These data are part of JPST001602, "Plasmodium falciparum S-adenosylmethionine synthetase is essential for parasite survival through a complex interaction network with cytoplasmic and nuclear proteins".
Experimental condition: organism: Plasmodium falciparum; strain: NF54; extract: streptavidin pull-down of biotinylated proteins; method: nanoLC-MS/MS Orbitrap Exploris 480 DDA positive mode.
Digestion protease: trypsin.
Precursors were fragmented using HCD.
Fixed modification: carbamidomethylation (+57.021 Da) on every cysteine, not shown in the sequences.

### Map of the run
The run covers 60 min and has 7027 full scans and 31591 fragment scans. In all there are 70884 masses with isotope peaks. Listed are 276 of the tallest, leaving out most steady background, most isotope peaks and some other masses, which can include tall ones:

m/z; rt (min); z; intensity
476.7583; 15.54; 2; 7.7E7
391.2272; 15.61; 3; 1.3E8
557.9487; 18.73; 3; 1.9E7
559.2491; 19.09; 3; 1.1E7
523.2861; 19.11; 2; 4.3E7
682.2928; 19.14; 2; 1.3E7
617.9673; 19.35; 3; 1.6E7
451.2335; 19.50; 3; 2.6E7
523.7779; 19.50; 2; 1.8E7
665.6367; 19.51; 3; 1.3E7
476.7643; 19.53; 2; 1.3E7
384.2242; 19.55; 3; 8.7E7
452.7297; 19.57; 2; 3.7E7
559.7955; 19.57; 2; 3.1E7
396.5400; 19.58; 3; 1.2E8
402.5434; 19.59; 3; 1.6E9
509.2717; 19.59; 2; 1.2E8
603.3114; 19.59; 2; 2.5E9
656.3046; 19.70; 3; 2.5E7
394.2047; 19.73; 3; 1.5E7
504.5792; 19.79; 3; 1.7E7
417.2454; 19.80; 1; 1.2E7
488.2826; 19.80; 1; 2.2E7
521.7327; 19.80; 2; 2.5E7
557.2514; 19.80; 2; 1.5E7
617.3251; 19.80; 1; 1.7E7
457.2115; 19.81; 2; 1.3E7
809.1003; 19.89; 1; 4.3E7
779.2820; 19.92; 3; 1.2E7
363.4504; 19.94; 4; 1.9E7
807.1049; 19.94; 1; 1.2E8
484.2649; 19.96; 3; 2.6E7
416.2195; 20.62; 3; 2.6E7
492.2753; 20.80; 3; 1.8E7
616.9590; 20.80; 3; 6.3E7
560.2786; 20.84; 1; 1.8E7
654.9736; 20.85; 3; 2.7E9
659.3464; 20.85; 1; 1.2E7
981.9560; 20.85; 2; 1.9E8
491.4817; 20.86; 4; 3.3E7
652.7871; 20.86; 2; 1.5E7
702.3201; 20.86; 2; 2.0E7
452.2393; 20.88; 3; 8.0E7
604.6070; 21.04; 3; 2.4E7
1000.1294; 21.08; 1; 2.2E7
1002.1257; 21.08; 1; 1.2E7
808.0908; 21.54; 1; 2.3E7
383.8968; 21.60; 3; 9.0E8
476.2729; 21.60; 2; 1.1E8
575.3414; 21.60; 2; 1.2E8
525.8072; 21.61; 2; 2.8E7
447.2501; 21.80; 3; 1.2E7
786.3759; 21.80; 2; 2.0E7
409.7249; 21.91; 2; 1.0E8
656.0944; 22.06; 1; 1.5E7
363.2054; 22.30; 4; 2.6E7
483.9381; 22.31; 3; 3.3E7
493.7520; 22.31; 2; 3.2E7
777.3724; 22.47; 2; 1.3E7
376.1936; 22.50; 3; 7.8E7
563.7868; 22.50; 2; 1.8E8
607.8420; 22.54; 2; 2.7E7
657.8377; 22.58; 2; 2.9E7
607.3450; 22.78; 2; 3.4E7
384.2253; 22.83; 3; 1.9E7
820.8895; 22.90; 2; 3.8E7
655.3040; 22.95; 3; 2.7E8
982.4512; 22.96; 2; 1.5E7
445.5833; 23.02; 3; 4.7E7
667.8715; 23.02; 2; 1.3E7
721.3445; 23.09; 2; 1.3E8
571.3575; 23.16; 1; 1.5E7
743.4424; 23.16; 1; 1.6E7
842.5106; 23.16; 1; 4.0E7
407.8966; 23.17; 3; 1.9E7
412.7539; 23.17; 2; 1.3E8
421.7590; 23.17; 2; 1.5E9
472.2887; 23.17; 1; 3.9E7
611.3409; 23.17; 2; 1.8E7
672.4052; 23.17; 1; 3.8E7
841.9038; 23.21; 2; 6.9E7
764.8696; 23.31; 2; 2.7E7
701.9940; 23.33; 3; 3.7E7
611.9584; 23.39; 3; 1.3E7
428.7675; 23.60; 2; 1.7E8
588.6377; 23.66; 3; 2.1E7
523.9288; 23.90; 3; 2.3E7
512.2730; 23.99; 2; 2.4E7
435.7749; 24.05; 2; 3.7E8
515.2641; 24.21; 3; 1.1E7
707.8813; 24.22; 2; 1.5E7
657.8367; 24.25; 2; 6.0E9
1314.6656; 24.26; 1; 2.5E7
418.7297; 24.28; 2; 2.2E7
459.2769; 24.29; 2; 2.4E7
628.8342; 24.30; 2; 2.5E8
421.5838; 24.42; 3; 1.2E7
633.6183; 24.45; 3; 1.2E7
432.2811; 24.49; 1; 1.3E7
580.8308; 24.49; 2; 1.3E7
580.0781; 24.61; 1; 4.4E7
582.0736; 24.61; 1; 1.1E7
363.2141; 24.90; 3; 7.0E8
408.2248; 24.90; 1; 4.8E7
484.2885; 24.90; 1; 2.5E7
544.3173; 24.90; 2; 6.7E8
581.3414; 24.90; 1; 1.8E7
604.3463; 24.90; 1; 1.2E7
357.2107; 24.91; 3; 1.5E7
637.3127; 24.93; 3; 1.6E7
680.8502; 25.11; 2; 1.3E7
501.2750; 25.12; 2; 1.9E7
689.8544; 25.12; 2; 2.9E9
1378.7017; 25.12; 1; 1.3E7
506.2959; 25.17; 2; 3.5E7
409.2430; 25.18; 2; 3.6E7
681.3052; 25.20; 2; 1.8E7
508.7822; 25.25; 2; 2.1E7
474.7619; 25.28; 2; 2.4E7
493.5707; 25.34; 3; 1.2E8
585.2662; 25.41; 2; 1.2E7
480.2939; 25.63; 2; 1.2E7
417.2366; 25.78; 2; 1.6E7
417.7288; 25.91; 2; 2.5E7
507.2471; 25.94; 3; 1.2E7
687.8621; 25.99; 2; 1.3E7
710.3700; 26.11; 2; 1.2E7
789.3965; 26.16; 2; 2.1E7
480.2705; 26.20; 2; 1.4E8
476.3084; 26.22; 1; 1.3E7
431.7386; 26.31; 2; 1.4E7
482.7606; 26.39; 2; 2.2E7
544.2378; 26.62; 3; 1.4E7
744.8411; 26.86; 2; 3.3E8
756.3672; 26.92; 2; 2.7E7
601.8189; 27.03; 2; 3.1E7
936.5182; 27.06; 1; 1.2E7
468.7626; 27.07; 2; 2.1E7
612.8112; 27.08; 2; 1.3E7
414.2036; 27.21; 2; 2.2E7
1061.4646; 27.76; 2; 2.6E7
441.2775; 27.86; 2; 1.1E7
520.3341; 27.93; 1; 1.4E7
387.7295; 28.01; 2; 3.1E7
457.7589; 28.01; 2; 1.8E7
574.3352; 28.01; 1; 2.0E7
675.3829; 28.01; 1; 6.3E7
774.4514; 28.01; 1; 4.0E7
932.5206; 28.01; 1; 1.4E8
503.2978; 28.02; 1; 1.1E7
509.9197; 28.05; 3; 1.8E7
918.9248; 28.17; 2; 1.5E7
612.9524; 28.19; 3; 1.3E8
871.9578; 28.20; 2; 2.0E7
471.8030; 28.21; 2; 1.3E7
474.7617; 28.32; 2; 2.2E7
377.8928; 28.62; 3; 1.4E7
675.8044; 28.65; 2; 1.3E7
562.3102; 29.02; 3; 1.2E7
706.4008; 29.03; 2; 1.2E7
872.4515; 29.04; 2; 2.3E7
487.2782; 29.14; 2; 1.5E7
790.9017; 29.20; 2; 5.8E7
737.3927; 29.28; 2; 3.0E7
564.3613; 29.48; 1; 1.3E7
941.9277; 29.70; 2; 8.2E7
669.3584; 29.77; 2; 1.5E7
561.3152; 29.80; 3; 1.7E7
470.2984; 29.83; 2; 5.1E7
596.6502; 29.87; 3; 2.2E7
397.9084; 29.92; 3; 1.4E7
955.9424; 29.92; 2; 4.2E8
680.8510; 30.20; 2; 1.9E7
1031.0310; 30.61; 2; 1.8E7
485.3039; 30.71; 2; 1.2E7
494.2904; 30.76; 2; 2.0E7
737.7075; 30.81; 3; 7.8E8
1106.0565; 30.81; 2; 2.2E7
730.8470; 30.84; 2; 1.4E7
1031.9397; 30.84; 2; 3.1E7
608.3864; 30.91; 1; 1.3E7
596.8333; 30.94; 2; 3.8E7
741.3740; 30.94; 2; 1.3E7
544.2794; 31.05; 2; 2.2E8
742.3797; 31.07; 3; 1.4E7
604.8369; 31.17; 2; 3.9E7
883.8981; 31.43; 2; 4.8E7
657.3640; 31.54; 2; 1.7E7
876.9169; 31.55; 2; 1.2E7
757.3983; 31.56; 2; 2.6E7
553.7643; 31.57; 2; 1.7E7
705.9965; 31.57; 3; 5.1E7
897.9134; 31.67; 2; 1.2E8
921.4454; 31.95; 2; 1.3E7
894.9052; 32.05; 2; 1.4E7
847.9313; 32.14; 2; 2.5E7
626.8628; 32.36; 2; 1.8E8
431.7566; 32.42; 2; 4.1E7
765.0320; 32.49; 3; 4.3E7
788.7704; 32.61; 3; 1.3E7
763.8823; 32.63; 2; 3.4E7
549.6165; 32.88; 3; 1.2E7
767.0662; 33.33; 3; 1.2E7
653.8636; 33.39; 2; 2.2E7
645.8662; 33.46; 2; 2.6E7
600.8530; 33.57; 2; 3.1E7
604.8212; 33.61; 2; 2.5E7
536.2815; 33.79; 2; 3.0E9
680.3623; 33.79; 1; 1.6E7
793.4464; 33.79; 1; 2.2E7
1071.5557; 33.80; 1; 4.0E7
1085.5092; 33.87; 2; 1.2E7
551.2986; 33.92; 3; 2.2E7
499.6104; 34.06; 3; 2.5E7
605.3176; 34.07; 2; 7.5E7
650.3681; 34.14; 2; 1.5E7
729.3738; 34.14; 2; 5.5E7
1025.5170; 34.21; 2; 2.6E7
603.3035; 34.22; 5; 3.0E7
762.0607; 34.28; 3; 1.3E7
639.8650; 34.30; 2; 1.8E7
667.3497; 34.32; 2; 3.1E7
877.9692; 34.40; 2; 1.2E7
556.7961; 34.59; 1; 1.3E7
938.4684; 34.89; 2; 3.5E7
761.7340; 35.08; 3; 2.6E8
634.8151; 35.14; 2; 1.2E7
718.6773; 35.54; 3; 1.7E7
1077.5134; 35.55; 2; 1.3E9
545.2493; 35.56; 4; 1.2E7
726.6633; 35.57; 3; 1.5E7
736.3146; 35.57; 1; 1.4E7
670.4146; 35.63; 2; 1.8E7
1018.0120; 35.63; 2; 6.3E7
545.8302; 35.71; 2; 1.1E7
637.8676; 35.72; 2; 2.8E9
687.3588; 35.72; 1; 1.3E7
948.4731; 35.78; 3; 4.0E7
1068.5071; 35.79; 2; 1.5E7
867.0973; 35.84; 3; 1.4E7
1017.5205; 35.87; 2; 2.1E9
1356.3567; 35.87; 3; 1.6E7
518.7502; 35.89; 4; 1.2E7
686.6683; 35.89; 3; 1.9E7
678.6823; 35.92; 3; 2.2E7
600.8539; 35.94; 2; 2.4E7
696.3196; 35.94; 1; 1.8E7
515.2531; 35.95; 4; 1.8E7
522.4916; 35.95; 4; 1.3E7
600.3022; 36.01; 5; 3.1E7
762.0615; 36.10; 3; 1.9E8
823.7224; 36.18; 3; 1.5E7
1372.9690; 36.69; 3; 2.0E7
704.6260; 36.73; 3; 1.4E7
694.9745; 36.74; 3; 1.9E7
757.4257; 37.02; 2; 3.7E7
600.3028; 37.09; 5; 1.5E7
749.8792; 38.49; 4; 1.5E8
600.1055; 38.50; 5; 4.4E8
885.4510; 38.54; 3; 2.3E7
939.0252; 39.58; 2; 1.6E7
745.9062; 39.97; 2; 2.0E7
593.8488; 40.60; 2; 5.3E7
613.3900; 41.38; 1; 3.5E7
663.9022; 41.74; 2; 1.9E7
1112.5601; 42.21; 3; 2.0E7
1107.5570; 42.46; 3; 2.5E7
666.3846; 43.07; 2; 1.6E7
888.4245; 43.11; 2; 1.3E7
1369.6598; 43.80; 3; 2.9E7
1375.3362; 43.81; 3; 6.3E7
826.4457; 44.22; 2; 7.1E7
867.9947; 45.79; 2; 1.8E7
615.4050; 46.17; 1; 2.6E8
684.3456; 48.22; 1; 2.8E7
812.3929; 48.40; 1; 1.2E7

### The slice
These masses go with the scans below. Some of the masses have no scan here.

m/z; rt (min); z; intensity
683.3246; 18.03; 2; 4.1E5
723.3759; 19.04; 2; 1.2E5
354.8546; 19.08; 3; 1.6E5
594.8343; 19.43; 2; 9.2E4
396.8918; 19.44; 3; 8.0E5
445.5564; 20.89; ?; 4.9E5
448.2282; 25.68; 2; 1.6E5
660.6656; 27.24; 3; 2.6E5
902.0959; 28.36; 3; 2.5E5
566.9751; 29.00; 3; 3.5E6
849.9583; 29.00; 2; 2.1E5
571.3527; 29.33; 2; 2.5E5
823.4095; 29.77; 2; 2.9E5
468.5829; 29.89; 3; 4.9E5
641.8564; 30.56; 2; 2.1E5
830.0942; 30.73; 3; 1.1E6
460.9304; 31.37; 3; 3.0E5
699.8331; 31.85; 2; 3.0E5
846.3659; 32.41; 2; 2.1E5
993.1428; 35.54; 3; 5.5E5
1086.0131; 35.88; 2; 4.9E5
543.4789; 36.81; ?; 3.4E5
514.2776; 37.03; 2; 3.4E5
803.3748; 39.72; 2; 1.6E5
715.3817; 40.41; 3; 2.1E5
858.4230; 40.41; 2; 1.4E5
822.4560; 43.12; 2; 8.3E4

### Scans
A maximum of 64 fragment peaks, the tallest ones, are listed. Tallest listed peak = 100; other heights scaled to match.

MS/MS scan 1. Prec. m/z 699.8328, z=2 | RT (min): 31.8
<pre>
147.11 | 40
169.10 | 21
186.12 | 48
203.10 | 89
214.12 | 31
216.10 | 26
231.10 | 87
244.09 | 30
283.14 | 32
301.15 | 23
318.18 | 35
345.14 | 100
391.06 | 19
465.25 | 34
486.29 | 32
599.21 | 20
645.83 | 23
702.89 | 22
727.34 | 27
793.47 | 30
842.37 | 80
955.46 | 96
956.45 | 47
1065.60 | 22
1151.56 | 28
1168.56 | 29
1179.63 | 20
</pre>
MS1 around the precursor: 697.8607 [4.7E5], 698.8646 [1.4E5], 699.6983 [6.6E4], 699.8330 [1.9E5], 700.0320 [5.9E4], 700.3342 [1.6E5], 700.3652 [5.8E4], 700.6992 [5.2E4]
Interpretation: TENVIDFDFNGK
Reliability: 99%
Annotated peaks: y1 = 147.11 | y3 = 318.18 | y4 = 465.25 | y6 = 727.34 | y7 = 842.37 | y8 = 955.46 | y10 = 1168.56 | b2 = 231.10 | b3 = 345.14 | y2-H2O = 186.12 | y3-NH3 = 301.15 | a2 = 203.10 | int. NV = 214.12 | int. EN-CO = 216.10 | int. EN = 244.09

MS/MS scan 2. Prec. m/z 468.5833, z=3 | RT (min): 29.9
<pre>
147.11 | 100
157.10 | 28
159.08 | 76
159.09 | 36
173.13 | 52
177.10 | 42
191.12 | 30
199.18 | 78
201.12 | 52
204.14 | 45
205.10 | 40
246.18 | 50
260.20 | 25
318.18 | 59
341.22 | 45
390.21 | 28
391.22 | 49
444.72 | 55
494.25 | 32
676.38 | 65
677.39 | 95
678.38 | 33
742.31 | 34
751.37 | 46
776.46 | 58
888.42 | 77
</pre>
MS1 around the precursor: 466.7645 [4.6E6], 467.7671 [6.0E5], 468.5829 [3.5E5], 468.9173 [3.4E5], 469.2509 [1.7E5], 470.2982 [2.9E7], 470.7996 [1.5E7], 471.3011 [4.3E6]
Interpretation: VGFLVHNFDEVK
Reliability: 99%
Annotated peaks: y1 = 147.11 | y2 = 246.18 | y6 = 751.37 | y7 = 888.42 | y7++ = 444.72 | y8++ = 494.25 | b2 = 157.10 | int. GFL = 318.18

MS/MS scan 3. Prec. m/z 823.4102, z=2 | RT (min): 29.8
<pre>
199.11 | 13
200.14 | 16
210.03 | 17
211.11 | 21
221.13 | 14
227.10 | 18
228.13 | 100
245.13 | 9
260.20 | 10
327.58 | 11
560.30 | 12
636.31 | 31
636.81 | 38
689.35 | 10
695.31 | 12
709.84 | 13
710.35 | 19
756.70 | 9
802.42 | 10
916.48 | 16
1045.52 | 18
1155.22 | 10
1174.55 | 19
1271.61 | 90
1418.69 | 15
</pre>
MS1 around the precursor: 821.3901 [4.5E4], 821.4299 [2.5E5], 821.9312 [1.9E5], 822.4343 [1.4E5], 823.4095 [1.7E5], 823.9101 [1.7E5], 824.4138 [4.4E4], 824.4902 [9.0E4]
Interpretation: LNFPEENLENGEIK
Reliability: 99%
Annotated peaks: y2 = 260.20 | y5 = 560.30 | y6 = 689.35 | y7 = 802.42 | y8 = 916.48 | y9 = 1045.52 | y10 = 1174.55 | y11 = 1271.61 | y11++ = 636.31 | y12 = 1418.69 | y12++ = 709.84 | b2 = 228.13 | b2-NH3 = 211.11 | a2 = 200.14 | int. PE-CO = 199.11 | int. PE = 227.10 | int. FP = 245.13 | y11++ iso1 = 636.81 | y12++ iso1 = 710.35

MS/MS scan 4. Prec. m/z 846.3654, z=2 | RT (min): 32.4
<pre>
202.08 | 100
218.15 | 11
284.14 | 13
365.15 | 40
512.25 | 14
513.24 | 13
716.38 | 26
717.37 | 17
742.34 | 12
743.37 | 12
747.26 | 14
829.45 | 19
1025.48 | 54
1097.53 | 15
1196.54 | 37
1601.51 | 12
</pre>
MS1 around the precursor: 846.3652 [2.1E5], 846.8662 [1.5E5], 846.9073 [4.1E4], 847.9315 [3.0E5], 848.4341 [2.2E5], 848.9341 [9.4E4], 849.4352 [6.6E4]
Interpretation: SNYMGNPWTEYMAK
Reliability: 99%
Annotated peaks: y2 = 218.15 | y4 = 512.25 | y6 = 742.34 | y8 = 1025.48 | y8++ = 513.24 | y10 = 1196.54 | b2 = 202.08 | b3 = 365.15 | int. PW = 284.14

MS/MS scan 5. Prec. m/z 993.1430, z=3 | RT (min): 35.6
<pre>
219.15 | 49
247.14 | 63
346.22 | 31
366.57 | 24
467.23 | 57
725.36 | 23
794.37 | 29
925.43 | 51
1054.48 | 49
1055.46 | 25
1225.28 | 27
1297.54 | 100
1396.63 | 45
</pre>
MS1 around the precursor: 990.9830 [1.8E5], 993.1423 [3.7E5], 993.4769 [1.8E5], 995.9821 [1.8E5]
Interpretation: FVVLDKNASNYESLVDQEMNNVYER via the M+1 peak
Reliability: 85%
Annotated peaks: y3 = 467.23 | y6 = 794.37 | y7 = 925.43 | y8 = 1054.48 | y10 = 1297.54 | y11 = 1396.63 | b2 = 247.14 | b3 = 346.22 | b13-H2O++ = 725.36 | a2 = 219.15

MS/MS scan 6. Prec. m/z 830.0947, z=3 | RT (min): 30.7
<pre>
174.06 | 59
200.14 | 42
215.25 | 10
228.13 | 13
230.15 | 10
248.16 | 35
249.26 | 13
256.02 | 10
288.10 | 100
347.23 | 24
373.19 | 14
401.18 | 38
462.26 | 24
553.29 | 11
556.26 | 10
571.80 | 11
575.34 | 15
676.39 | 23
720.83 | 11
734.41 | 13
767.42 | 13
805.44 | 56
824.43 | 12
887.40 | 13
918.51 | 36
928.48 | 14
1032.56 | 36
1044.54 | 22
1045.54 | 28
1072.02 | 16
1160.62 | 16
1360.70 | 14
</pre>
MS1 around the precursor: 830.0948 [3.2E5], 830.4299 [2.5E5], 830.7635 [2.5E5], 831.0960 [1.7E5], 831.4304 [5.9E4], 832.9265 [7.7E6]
Interpretation: (ac)-MNINEKDKLAEQNLETLDVTK
Reliability: 99%
Annotated peaks: y2 = 248.16 | y3 = 347.23 | y4 = 462.26 | y5 = 575.34 | y6 = 676.39 | y7 = 805.44 | y8 = 918.51 | y9 = 1032.56 | y10 = 1160.62 | y12 = 1360.70 | y18++ = 1044.54 | b1 = 174.06 | b2 = 288.10 | b3 = 401.18 | b7 = 887.40 | y2-H2O = 230.15 | y10-H2O++ = 571.80 | a3 = 373.19 | int. NI-CO = 200.14 | int. NI = 228.13

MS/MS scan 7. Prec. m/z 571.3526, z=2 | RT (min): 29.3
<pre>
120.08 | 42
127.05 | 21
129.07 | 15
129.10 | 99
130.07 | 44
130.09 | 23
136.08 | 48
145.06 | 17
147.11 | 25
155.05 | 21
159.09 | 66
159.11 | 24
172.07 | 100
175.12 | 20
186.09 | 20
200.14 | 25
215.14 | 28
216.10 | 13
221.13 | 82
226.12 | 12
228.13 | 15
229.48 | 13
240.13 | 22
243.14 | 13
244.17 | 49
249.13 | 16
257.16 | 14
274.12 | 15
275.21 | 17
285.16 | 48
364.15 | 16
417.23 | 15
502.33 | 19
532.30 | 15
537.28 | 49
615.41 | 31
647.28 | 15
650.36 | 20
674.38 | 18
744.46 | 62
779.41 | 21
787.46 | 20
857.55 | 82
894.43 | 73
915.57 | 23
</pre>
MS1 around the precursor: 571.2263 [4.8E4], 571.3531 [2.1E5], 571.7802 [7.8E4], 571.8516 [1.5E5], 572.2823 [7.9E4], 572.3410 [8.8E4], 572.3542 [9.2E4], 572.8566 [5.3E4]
Interpretation: GNILEIINKK
Reliability: 99%
Annotated peaks: y1 = 147.11 | y2 = 275.21 | y4 = 502.33 | y5 = 615.41 | y6 = 744.46 | y7 = 857.55 | b2 = 172.07 | b3 = 285.16 | y1-H2O = 129.10 | y1-NH3 = 130.09 | b2-NH3 = 155.05 | a3 = 257.16
Probably mixed in: TFDEIASGFR [z=2] - y1 = 175.12 | b3 = 364.15 | y5 = 537.28 | y6 = 650.36 | y8 = 894.43

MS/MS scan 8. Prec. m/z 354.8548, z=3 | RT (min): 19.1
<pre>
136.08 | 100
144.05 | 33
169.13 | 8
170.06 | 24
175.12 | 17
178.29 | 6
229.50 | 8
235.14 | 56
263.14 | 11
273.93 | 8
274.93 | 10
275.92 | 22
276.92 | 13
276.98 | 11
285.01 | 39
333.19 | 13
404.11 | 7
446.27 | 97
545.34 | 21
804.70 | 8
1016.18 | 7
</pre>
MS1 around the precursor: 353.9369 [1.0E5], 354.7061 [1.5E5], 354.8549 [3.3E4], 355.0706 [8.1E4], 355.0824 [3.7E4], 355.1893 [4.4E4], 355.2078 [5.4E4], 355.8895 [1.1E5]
Interpretation: none found

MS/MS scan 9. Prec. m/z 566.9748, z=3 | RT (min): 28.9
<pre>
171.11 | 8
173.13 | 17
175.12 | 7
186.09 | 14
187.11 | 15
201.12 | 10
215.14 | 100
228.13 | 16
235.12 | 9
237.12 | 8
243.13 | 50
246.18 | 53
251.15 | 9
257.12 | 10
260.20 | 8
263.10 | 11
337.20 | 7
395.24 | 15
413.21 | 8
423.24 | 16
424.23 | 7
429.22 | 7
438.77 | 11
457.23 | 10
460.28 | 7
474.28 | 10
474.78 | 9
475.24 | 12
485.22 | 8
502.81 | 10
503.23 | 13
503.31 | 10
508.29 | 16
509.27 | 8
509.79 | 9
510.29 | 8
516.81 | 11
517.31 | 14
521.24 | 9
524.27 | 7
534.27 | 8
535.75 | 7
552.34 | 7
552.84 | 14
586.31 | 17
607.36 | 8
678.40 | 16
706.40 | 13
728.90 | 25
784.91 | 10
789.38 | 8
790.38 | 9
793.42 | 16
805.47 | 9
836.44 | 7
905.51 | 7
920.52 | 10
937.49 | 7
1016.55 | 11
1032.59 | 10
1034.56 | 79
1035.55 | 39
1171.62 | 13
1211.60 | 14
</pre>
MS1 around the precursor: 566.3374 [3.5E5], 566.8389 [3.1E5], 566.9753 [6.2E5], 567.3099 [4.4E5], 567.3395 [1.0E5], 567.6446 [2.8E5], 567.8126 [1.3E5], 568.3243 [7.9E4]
Interpretation: LEATLHPTQTVFDVK
Reliability: 99%
Annotated peaks: y2 = 246.18 | y4 = 508.29 | y8 = 937.49 | y9 = 1034.56 | y10 = 1171.62 | y10++ = 586.31 | y13++ = 728.90 | y14++ = 793.42 | b2 = 243.13 | y9-H2O = 1016.55 | y9-NH3++ = 509.27 | y14-NH3++ = 784.91 | b5-H2O = 510.29 | b8-H2O++ = 423.24 | a2 = 215.14 | int. TV-CO = 173.13 | int. TV = 201.12 | int. HP = 235.12 | int. LH = 251.15 | int. FD = 263.10

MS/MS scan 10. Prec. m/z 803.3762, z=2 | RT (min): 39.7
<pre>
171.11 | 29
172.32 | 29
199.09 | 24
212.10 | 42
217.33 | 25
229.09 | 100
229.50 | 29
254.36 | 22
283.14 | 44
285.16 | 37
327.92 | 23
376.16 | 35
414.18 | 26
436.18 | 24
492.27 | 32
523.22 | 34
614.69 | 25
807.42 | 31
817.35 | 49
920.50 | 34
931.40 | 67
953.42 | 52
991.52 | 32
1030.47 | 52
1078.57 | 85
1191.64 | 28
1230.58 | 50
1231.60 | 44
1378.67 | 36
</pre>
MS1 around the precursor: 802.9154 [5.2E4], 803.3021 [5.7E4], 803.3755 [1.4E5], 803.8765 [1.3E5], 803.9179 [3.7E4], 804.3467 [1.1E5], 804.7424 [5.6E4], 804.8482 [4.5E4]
Interpretation: NNFSLVNFFSCEK
Reliability: 99%
Annotated peaks: y4 = 523.22 | y6 = 817.35 | y7 = 931.40 | y8 = 1030.47 | y10 = 1230.58 | b2 = 229.09 | b3 = 376.16

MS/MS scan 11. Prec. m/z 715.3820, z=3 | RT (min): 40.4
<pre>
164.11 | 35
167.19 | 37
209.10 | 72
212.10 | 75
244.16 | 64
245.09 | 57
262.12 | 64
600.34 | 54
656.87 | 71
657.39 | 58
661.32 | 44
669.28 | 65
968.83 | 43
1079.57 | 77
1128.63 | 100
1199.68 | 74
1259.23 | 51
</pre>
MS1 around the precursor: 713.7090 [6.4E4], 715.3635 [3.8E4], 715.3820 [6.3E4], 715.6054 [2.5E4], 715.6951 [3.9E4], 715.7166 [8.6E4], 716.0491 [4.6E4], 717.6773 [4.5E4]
Interpretation: FNDNDLLLAAESLKELNPK
Reliability: 90%
Annotated peaks: y2 = 244.16 | y5 = 600.34 | y10 = 1128.63 | y11 = 1199.68 | y12++ = 656.87 | b2 = 262.12 | b2-NH3 = 245.09 | int. NP = 212.10

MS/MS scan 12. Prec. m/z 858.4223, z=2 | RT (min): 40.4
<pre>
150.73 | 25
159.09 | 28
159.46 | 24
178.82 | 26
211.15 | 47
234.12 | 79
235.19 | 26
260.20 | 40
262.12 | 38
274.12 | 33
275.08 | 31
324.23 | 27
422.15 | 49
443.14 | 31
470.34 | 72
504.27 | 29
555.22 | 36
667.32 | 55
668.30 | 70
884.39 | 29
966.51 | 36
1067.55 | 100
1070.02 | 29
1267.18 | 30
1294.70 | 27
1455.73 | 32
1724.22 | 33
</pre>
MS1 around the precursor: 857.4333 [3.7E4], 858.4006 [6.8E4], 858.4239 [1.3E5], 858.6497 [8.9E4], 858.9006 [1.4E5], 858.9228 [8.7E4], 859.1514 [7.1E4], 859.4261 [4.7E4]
Interpretation: NFCNITSLVYDIEK
Reliability: 90%
Annotated peaks: y4 = 504.27 | y5 = 667.32 | y8 = 966.51 | y9 = 1067.55 | y11 = 1294.70 | b2 = 262.12 | b3 = 422.15 | a2 = 234.12

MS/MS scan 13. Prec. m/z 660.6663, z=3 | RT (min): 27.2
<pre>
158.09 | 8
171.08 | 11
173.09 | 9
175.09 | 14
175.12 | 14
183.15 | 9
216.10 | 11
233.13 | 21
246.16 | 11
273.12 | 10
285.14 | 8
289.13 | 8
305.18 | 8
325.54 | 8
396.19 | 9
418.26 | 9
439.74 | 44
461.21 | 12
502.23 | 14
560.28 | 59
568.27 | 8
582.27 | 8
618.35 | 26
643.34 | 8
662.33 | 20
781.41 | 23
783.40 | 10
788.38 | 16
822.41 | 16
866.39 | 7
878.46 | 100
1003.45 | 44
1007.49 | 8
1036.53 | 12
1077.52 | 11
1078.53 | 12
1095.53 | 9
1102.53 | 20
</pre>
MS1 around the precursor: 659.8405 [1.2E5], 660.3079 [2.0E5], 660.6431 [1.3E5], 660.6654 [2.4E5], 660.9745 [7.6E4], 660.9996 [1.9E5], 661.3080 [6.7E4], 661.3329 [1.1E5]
Interpretation: TNCKPSLSDVPYAEISAK
Reliability: 90%
Annotated peaks: y3 = 305.18 | y4 = 418.26 | y6 = 618.35 | y7 = 781.41 | y8 = 878.46 | y8++ = 439.74 | b2 = 216.10 | b9 = 1003.45 | b9++ = 502.23 | b10 = 1102.53 | int. CK = 289.13 | int. PYAE = 461.21

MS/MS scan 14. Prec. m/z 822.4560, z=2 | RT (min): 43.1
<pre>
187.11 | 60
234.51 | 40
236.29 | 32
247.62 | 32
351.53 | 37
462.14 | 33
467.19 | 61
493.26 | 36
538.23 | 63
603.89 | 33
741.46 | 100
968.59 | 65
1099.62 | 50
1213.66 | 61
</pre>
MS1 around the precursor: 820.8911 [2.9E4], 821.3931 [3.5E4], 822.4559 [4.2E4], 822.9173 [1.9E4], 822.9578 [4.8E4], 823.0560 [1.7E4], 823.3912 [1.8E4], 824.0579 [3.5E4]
Interpretation: SVMLNMNLPAALLTR
Reliability: 90%
Annotated peaks: y7 = 741.46 | y9 = 968.59 | y10 = 1099.62 | y11 = 1213.66 | b2 = 187.11

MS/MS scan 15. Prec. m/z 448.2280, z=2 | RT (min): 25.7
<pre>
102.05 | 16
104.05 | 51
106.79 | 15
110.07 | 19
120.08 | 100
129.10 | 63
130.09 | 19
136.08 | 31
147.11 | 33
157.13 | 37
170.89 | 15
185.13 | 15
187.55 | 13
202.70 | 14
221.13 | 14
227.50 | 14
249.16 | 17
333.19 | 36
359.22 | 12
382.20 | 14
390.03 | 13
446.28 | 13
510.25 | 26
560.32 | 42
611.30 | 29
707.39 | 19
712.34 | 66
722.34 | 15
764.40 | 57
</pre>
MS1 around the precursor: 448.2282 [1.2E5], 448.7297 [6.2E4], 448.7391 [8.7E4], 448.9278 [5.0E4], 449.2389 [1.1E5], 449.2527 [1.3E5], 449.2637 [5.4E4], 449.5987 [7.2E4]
Interpretation: MGFNIGTR
Reliability: 99%
Annotated peaks: y3 = 333.19 | y4 = 446.28 | y5 = 560.32 | y6 = 707.39 | y7 = 764.40 | immonium M = 104.05 | immonium F = 120.08

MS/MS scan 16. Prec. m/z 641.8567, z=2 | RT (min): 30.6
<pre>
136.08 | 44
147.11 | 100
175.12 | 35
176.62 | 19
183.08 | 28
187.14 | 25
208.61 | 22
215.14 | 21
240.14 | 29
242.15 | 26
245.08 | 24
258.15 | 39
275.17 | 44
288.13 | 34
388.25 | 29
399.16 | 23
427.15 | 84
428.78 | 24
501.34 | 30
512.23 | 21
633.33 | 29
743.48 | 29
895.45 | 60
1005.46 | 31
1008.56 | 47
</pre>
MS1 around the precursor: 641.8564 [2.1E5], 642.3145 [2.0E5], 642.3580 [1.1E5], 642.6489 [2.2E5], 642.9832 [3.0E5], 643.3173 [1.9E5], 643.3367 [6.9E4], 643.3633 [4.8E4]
Interpretation: (pyro)-QAEDLNKLLQK
Reliability: 99%
Annotated peaks: y1 = 147.11 | y2 = 275.17 | y3 = 388.25 | y4 = 501.34 | y6 = 743.48 | y7++ = 428.78 | b2 = 183.08 | b4 = 427.15 | b8 = 895.45 | y2-NH3 = 258.15 | precursor-NH3++ = 633.33 | int. LQ = 242.15 | int. ED = 245.08

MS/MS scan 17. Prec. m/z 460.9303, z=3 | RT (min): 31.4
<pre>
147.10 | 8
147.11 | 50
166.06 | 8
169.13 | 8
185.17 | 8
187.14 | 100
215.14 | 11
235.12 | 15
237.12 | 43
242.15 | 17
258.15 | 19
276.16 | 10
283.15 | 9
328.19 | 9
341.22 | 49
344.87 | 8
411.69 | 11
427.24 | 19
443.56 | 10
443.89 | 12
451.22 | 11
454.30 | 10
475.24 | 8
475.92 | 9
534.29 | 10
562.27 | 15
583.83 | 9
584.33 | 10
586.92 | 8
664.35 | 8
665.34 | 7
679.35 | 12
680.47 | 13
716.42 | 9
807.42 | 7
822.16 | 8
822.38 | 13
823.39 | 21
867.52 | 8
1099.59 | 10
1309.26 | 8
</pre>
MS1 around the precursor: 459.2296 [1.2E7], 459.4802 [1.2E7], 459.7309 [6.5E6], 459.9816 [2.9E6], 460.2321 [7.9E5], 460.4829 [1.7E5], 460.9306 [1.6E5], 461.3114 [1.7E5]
Interpretation: TLVDVHLDVIEK
Reliability: 99%
Annotated peaks: y1 = 147.11 | y2 = 276.16 | y6 = 716.42 | y7++ = 427.24 | y9++ = 534.29 | y10++ = 583.83 | b2 = 215.14 | y2-H2O = 258.15 | a2 = 187.14 | int. LVD = 328.19 | y10++ iso1 = 584.33

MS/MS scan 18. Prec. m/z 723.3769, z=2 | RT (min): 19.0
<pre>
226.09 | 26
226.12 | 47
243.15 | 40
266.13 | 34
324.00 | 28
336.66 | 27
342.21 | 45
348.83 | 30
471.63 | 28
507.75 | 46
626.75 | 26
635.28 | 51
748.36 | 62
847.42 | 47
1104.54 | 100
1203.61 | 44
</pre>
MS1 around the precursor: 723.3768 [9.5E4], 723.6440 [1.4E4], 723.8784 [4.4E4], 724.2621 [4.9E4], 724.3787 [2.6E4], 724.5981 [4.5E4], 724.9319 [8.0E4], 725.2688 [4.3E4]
Interpretation: NKVEQVIAECQK
Reliability: 90%
Annotated peaks: y5 = 635.28 | y6 = 748.36 | y7 = 847.42 | y9 = 1104.54 | y10 = 1203.61 | b2 = 243.15 | b3 = 342.21 | b2-NH3 = 226.12

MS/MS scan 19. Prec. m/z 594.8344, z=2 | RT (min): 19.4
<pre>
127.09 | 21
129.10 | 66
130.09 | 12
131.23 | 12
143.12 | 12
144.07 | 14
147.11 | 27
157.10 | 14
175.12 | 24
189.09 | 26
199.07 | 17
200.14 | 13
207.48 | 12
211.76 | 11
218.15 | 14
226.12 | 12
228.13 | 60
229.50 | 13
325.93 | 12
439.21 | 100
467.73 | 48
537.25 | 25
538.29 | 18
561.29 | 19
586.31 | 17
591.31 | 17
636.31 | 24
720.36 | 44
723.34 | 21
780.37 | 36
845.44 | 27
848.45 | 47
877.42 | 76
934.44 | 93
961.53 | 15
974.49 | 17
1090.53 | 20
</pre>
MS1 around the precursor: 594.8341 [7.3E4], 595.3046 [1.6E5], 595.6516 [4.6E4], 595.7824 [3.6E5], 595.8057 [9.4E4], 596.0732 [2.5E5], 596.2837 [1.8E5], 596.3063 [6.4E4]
Interpretation: LNIKEESISR
Reliability: 99%
Annotated peaks: y1 = 175.12 | y5 = 591.31 | y6 = 720.36 | y7 = 848.45 | y8 = 961.53 | y9++ = 538.29 | b2 = 228.13 | a2 = 200.14
Probably mixed in: VGVGPGSVCTTR [z=2] - b2 = 157.10 | y4 = 537.25 | y5 = 636.31 | y6 = 723.34 | y7 = 780.37 | y8 = 877.42 | y11 = 1090.53

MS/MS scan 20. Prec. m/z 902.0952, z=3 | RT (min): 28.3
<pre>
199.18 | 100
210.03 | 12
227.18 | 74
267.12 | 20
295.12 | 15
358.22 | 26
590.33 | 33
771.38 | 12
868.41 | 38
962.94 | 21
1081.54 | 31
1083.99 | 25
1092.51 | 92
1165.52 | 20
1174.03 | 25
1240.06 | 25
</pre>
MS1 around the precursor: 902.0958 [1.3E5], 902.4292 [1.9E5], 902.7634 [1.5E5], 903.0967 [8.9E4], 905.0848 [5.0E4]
Interpretation: LIMYPYNENNENKNVYDSTLNR
Reliability: 90%
Annotated peaks: y5 = 590.33 | y7 = 868.41 | y9 = 1081.54 | y18++ = 1092.51 | y19++ = 1174.03 | b2 = 227.18 | b3 = 358.22 | y18-NH3++ = 1083.99 | y19-NH3++ = 1165.52 | a2 = 199.18

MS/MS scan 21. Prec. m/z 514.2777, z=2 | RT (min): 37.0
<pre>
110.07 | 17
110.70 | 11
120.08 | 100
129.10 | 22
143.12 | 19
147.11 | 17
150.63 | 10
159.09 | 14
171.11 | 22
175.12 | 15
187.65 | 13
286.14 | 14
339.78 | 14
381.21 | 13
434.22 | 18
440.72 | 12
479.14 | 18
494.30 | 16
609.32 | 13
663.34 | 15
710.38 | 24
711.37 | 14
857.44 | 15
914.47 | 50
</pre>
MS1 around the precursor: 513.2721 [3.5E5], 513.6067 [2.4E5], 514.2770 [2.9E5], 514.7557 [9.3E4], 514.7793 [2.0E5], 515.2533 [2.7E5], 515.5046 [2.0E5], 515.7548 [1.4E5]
Interpretation: LGFTDLFSK
Reliability: 99%
Annotated peaks: y1 = 147.11 | y3 = 381.21 | y4 = 494.30 | y5 = 609.32 | y6 = 710.38 | y7 = 857.44 | y8 = 914.47 | b2 = 171.11 | y1-H2O = 129.10 | a2 = 143.12 | immonium F = 120.08

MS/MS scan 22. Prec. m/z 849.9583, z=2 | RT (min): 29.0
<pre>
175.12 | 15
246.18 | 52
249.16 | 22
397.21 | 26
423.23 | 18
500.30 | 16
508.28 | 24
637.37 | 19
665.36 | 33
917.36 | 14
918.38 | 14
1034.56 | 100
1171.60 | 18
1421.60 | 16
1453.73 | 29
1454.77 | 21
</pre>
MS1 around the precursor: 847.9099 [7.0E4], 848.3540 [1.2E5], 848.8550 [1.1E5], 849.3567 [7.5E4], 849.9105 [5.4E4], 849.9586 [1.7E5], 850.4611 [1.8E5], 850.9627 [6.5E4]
Same neutral mass as scan 9, in a different charge state and at about the same time. Shared peaks include scan 9's y2, y4, y9 and y10.
Interpretation: LEATLHPTQTVFDVK
Reliability: 90%
Annotated peaks: y2 = 246.18 | y4 = 508.28 | y9 = 1034.56 | y10 = 1171.60 | b6 = 665.36 | b13 = 1453.73 | b4-H2O = 397.21 | b8-H2O++ = 423.23 | a6 = 637.37

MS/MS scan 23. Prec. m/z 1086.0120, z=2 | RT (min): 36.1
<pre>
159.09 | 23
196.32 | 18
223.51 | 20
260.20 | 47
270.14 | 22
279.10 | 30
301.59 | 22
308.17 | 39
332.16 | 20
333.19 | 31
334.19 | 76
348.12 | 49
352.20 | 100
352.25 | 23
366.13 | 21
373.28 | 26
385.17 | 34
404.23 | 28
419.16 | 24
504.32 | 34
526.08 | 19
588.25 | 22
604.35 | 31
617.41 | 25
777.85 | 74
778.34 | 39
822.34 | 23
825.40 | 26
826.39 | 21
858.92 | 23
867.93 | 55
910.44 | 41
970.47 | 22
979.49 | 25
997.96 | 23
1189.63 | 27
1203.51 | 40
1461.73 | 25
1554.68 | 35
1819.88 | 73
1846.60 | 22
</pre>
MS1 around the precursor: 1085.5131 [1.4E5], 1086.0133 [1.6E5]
Interpretation: unknown

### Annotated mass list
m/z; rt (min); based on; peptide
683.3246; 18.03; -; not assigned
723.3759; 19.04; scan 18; NKVEQVIAECQK
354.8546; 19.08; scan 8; not assigned
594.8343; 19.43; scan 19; LNIKEESISR
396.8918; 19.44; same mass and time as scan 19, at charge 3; LNIKEESISR
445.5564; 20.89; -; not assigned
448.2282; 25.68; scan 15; MGFNIGTR
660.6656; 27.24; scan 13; TNCKPSLSDVPYAEISAK
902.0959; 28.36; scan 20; LIMYPYNENNENKNVYDSTLNR
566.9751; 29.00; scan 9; LEATLHPTQTVFDVK
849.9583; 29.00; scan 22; LEATLHPTQTVFDVK
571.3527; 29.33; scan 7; GNILEIINKK
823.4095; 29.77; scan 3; LNFPEENLENGEIK
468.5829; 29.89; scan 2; VGFLVHNFDEVK
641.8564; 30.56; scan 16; (pyro)-QAEDLNKLLQK
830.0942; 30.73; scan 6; (ac)-MNINEKDKLAEQNLETLDVTK
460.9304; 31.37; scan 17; TLVDVHLDVIEK
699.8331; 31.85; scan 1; TENVIDFDFNGK
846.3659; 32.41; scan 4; SNYMGNPWTEYMAK
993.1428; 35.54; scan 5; FVVLDKNASNYESLVDQEMNNVYER via the M+1 peak
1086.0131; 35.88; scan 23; not assigned
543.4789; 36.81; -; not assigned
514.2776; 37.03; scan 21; LGFTDLFSK
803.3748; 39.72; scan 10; NNFSLVNFFSCEK
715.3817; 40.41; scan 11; FNDNDLLLAAESLKELNPK
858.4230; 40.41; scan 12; NFCNITSLVYDIEK
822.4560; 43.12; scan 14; SVMLNMNLPAALLTR